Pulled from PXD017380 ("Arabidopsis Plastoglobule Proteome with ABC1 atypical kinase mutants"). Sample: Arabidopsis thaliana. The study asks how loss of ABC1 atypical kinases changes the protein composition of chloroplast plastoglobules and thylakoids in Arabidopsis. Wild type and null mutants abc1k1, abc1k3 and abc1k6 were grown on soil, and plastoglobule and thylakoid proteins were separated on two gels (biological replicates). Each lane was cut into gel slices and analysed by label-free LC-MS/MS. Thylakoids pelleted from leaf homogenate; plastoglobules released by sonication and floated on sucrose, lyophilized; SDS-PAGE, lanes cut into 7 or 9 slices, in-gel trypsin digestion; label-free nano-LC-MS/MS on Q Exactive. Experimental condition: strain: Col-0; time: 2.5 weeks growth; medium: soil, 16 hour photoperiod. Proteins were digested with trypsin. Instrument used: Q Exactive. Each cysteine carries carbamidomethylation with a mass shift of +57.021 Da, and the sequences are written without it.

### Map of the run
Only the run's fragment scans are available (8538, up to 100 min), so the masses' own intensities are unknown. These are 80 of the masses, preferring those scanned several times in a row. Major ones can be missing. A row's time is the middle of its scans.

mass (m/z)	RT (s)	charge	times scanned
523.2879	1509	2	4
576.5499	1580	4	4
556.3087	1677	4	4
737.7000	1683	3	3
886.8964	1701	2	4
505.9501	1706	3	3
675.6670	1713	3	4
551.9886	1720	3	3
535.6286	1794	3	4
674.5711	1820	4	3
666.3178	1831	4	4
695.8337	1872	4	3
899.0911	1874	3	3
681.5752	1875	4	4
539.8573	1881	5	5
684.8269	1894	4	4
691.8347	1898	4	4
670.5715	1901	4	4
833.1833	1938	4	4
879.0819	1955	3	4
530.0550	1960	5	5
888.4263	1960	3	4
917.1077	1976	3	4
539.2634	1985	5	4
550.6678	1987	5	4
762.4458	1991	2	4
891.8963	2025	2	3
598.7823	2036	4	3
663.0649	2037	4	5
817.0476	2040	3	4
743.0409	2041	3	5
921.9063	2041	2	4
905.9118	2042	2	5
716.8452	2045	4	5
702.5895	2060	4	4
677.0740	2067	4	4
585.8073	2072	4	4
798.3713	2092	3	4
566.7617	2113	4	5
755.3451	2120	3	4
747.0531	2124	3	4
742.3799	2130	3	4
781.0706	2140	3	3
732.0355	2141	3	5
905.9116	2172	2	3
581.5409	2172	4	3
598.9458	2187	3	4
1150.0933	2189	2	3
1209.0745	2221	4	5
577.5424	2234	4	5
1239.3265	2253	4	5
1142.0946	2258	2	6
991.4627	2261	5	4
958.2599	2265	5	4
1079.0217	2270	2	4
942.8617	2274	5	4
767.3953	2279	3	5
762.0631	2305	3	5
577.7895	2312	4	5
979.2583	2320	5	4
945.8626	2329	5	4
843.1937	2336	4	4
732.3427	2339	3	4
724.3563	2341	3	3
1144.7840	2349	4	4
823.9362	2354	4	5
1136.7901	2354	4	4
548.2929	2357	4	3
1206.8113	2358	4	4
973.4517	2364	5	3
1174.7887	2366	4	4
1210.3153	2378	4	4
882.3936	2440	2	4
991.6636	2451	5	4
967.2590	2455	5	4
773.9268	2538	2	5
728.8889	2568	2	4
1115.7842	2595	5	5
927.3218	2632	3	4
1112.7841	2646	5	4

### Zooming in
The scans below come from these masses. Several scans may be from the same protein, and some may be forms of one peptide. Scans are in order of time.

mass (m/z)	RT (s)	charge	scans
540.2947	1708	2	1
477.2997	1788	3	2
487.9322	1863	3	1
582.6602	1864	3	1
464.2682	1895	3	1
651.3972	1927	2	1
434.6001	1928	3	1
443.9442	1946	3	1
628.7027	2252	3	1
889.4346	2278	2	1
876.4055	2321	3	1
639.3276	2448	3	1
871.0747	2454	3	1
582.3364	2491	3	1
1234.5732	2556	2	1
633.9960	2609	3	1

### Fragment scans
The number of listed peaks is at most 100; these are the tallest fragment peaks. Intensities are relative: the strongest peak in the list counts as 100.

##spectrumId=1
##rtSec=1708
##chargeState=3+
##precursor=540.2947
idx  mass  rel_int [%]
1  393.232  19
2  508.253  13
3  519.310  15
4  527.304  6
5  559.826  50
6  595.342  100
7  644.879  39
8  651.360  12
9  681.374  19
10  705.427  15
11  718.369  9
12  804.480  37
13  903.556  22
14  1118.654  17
Assignment: EAEVASQVVKLDTTK isolated at M+1
Conf.: fairly high, 90%
Fragment matches: {"559.83": "y10++", "595.34": "y11++", "644.88": "y12++", "705.43": "y6", "804.48": "y7", "903.56": "y8", "1118.65": "y10"}

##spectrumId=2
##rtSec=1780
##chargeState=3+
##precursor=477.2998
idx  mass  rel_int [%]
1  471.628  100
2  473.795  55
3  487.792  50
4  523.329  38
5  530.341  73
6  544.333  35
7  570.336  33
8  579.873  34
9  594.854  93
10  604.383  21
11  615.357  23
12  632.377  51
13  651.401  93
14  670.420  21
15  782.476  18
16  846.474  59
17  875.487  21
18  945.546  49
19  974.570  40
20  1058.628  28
Assignment: KLYGGIKDVLVPK
Conf.: high, 99%
Fragment matches: {"471.63": "precursor-NH3+++", "487.79": "b9++", "544.33": "b10++", "594.85": "y11++", "604.38": "a6", "615.36": "b6-NH3", "632.38": "b6", "651.40": "y12++", "670.42": "y6", "875.49": "b8", "974.57": "b9"}

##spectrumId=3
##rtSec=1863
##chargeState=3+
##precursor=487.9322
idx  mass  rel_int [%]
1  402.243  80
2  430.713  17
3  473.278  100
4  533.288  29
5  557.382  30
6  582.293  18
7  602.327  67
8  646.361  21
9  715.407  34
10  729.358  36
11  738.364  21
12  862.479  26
Assignment: EVNEKFLEAGIGR
Conf.: fairly high, 90%
Fragment matches: {"402.24": "y4", "473.28": "y5", "582.29": "b5-H2O", "602.33": "y6", "715.41": "y7", "729.36": "b6-H2O", "862.48": "y8"}

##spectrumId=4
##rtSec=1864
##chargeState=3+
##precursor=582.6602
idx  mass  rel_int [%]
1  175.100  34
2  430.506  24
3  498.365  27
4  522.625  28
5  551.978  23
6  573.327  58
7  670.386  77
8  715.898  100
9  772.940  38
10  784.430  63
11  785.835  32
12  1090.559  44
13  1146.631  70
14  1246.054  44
Assignment: TTLNGISFKNPSTPIR
Conf.: fairly high, 90%
Fragment matches: {"573.33": "y5", "670.39": "y6", "715.90": "y13++", "784.43": "y7", "1146.63": "y10"}

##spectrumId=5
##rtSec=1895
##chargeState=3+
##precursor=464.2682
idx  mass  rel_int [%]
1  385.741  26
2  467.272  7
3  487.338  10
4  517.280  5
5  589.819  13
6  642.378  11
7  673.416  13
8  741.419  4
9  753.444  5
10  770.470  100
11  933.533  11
Assignment: VLGSTYPWIARK
Conf.: fairly high, 90%
Fragment matches: {"385.74": "y6++", "467.27": "y7++", "487.34": "y4", "589.82": "y10++", "673.42": "y5", "753.44": "y6-NH3", "770.47": "y6", "933.53": "y7"}

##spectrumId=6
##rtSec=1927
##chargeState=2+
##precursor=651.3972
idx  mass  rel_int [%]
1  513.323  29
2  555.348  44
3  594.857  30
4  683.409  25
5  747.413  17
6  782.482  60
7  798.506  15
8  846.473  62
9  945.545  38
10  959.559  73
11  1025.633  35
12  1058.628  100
Assignment: LYGGIKDVLVPK
Conf.: high, 99%
Fragment matches: {"513.32": "y10++", "594.86": "y11++", "747.41": "b7", "798.51": "y7", "846.47": "b8", "959.56": "b9", "1025.63": "y10", "1058.63": "b10"}

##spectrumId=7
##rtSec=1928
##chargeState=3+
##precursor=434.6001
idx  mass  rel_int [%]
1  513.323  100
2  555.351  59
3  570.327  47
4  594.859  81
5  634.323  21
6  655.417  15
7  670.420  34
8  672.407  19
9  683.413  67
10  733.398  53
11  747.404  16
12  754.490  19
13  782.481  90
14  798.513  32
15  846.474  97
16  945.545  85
Same neutral mass as scan 6, in a different charge state and at about the same time. Recurring here: scan 6's b7, b8, y7, y10++ and y11++.
Assignment: LYGGIKDVLVPK
Conf.: high, 99%
Fragment matches: {"513.32": "y10++", "594.86": "y11++", "670.42": "y6", "747.40": "b7", "798.51": "y7", "846.47": "b8"}

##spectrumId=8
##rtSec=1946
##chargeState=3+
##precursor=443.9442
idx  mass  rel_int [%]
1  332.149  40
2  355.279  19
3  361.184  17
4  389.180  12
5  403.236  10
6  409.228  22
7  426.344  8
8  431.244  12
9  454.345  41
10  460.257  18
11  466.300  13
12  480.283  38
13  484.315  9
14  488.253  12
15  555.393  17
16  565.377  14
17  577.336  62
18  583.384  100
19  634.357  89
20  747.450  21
Assignment: KLLVELGPAYVK
Conf.: fairly high, 90%
Fragment matches: {"389.18": "int. GPAY", "426.34": "a4", "454.35": "b4", "480.28": "y4", "565.38": "b5-H2O", "577.34": "y5", "583.38": "b5", "634.36": "y6"}

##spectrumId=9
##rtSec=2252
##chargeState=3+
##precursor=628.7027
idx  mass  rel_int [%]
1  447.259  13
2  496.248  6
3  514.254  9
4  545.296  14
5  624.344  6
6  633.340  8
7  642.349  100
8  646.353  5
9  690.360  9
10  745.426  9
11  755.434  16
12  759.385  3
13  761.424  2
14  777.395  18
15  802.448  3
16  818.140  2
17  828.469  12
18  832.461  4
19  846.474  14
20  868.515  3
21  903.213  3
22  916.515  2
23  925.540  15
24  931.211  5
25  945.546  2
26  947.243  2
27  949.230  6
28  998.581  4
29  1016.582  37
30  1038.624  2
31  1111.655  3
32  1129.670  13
Assignment: ALAKDFVTLGLLPPTAEK
Conf.: fairly high, 90%
Fragment matches: {"545.30": "y5", "624.34": "y6-H2O", "642.35": "y6", "646.35": "b6", "745.43": "b7", "755.43": "y7", "828.47": "b8-H2O", "846.47": "b8", "868.52": "y8", "925.54": "y9", "998.58": "b10-H2O", "1016.58": "b10", "1038.62": "y10", "1111.66": "b11-H2O", "1129.67": "b11"}

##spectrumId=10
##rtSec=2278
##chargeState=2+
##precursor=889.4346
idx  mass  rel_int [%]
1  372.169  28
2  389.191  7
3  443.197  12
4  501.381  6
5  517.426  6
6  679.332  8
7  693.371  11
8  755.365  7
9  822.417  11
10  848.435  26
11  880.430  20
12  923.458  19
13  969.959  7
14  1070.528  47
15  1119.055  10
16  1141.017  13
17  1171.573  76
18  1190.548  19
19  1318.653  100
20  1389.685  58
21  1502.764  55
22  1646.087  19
Assignment: QM[Oxidation]LAFTFTEQGSFVR
Conf.: high, 99%
Fragment matches: {"389.19": "b3", "443.20": "b4-NH3", "693.37": "y6", "822.42": "y7", "880.43": "precursor-H2O++", "923.46": "y8", "1070.53": "y9", "1171.57": "y10", "1318.65": "y11", "1389.69": "y12", "1502.76": "y13"}

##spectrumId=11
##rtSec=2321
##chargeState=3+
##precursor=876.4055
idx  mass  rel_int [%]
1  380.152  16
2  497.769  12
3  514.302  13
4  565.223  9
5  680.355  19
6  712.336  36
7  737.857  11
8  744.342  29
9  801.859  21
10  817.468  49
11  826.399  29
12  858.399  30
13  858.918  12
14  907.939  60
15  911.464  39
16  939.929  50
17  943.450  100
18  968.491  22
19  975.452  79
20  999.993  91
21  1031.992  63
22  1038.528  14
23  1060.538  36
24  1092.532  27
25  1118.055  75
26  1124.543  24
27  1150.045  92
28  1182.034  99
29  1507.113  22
Assignment: TYDGQLAYLDFGM[Oxidation]M[Oxidation]GDFRPELR
Conf.: fairly high, 90%
Fragment matches: {"380.15": "b3", "514.30": "y4", "565.22": "b5", "744.34": "y12++", "801.86": "y13++", "817.47": "y6", "826.40": "y14-CH4SO++", "858.40": "y14++", "939.93": "y15++", "943.45": "y16-CH4SO++", "975.45": "y16++", "999.99": "y17-CH4SO++", "1031.99": "y17++", "1092.53": "y19-CH4SO++", "1124.54": "y19++", "1150.05": "y20-CH4SO++", "1182.03": "y20++"}

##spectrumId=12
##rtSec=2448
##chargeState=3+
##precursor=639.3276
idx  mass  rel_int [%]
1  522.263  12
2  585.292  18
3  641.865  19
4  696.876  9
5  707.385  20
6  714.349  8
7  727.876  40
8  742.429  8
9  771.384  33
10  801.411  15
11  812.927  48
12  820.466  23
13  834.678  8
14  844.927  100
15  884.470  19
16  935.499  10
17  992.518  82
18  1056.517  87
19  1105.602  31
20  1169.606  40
Assignment: NISFGDLLGDLGKTM[Oxidation]YR
Conf.: high, 99%
Fragment matches: {"585.29": "y10++", "707.39": "b14-H2O++", "714.35": "y5", "727.88": "y13++", "771.38": "y6", "801.41": "y14++", "812.93": "y15-CH4SO++", "844.93": "y15++", "884.47": "y7", "935.50": "y8-CH4SO", "992.52": "y9-CH4SO", "1056.52": "y9", "1105.60": "y10-CH4SO", "1169.61": "y10"}

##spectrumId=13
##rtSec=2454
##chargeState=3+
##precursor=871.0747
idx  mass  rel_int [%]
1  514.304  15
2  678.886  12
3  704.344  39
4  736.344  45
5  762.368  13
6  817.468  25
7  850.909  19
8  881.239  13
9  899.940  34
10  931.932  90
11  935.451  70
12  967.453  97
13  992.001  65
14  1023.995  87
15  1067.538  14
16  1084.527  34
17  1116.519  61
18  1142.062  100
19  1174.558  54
Assignment: TYDGQLAYLDFGMM[Oxidation]GDFRPELR
Conf.: low, 45%
Close rivals: TYDGQLAYLDFGM[Oxidation]MGDFRPELR (low, 45%)
Same sequence; the site is what is uncertain.
Fragment matches (first sequence): {"514.30": "y4", "704.34": "y12-CH4SO++", "736.34": "y12++", "817.47": "y6", "931.93": "y15++", "935.45": "y16-CH4SO++", "967.45": "y16++", "1024.00": "y17++", "1084.53": "y19-CH4SO++", "1116.52": "y19++"}

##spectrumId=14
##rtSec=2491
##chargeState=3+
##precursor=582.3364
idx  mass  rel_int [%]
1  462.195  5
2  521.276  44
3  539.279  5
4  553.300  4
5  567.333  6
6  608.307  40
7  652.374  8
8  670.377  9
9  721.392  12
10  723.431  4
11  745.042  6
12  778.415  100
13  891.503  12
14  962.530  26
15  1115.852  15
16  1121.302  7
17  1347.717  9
Assignment: SLAVLEGIAIGISPNYK
Conf.: fairly high, 90%
Fragment matches: {"521.28": "y4", "608.31": "y5", "652.37": "b7-H2O", "670.38": "b7", "721.39": "y6", "778.42": "y7", "891.50": "y8", "962.53": "y9"}

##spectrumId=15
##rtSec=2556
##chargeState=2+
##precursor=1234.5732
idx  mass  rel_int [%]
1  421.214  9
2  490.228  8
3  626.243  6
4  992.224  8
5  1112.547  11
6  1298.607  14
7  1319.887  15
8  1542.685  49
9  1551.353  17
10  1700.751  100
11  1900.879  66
Assignment: SGYLFSLSADEADSLSEYNFPR
Conf.: fairly high, 90%
Fragment matches: {"421.21": "b4", "1112.55": "y9", "1298.61": "y11", "1542.69": "y13", "1700.75": "y15", "1900.88": "y17"}

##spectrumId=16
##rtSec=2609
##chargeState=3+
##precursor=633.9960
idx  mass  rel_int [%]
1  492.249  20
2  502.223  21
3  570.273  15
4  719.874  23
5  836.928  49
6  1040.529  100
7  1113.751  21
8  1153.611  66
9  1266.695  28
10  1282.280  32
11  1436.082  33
Against scan 12, the neutral mass is about 15.99 Da lighter. Shifted by that mass, divided by the ion's charge: scan 12's y9 to 1040.53, y10 to 1153.61, y13++ to 719.87, y15++ to 836.93.
Assignment: NISFGDLLGDLGKTMYR
Conf.: fairly high, 90%
Fragment matches: {"570.27": "y4", "719.87": "y13++", "836.93": "y15++", "1040.53": "y9", "1153.61": "y10", "1266.70": "y11"}

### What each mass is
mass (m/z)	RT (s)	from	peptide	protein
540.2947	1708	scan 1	EAEVASQVVKLDTTK isolated at M+1	MFP2
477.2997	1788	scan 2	KLYGGIKDVLVPK	At1g71810
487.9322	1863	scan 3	EVNEKFLEAGIGR	MFP2
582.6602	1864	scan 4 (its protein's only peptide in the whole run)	TTLNGISFKNPSTPIR	SKU5 (rests on one peptide)
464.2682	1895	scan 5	VLGSTYPWIARK	At1g71810
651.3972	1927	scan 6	LYGGIKDVLVPK	At1g71810
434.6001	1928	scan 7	LYGGIKDVLVPK	At1g71810
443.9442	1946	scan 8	KLLVELGPAYVK	At1g71810
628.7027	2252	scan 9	ALAKDFVTLGLLPPTAEK	At1g71810
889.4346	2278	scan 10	QM[Oxidation]LAFTFTEQGSFVR	At1g71810
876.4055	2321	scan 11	TYDGQLAYLDFGM[Oxidation]M[Oxidation]GDFRPELR	At1g71810
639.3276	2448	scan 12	NISFGDLLGDLGKTM[Oxidation]YR	At1g71810
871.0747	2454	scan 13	TYDGQLAYLDFGMM[Oxidation]GDFRPELR (site uncertain)	At1g71810
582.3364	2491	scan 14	SLAVLEGIAIGISPNYK	At1g71810
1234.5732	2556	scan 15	SGYLFSLSADEADSLSEYNFPR	At1g71810
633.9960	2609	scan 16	NISFGDLLGDLGKTMYR	At1g71810

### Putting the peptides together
- Scans 1 and 3: 2 peptides of Peroxisomal fatty acid beta-oxidation multifunctional protein MFP2 (MFP2, Q9ZPI5). These scans cover residues 270-284 and 342-354 of its 725 residues.
- Scans 2, 5, 6, 7, 8, 9, 10, 11, 12, 13, 14, 15 and 16: 10 peptides of Uncharacterized aarF domain-containing protein kinase At1g71810, chloroplastic (At1g71810, Q94BU1). These scans cover residues 52-73, 125-136, 281-293, 352-373, 390-407, 428-444, 459-487 and 545-559 of its 692 residues.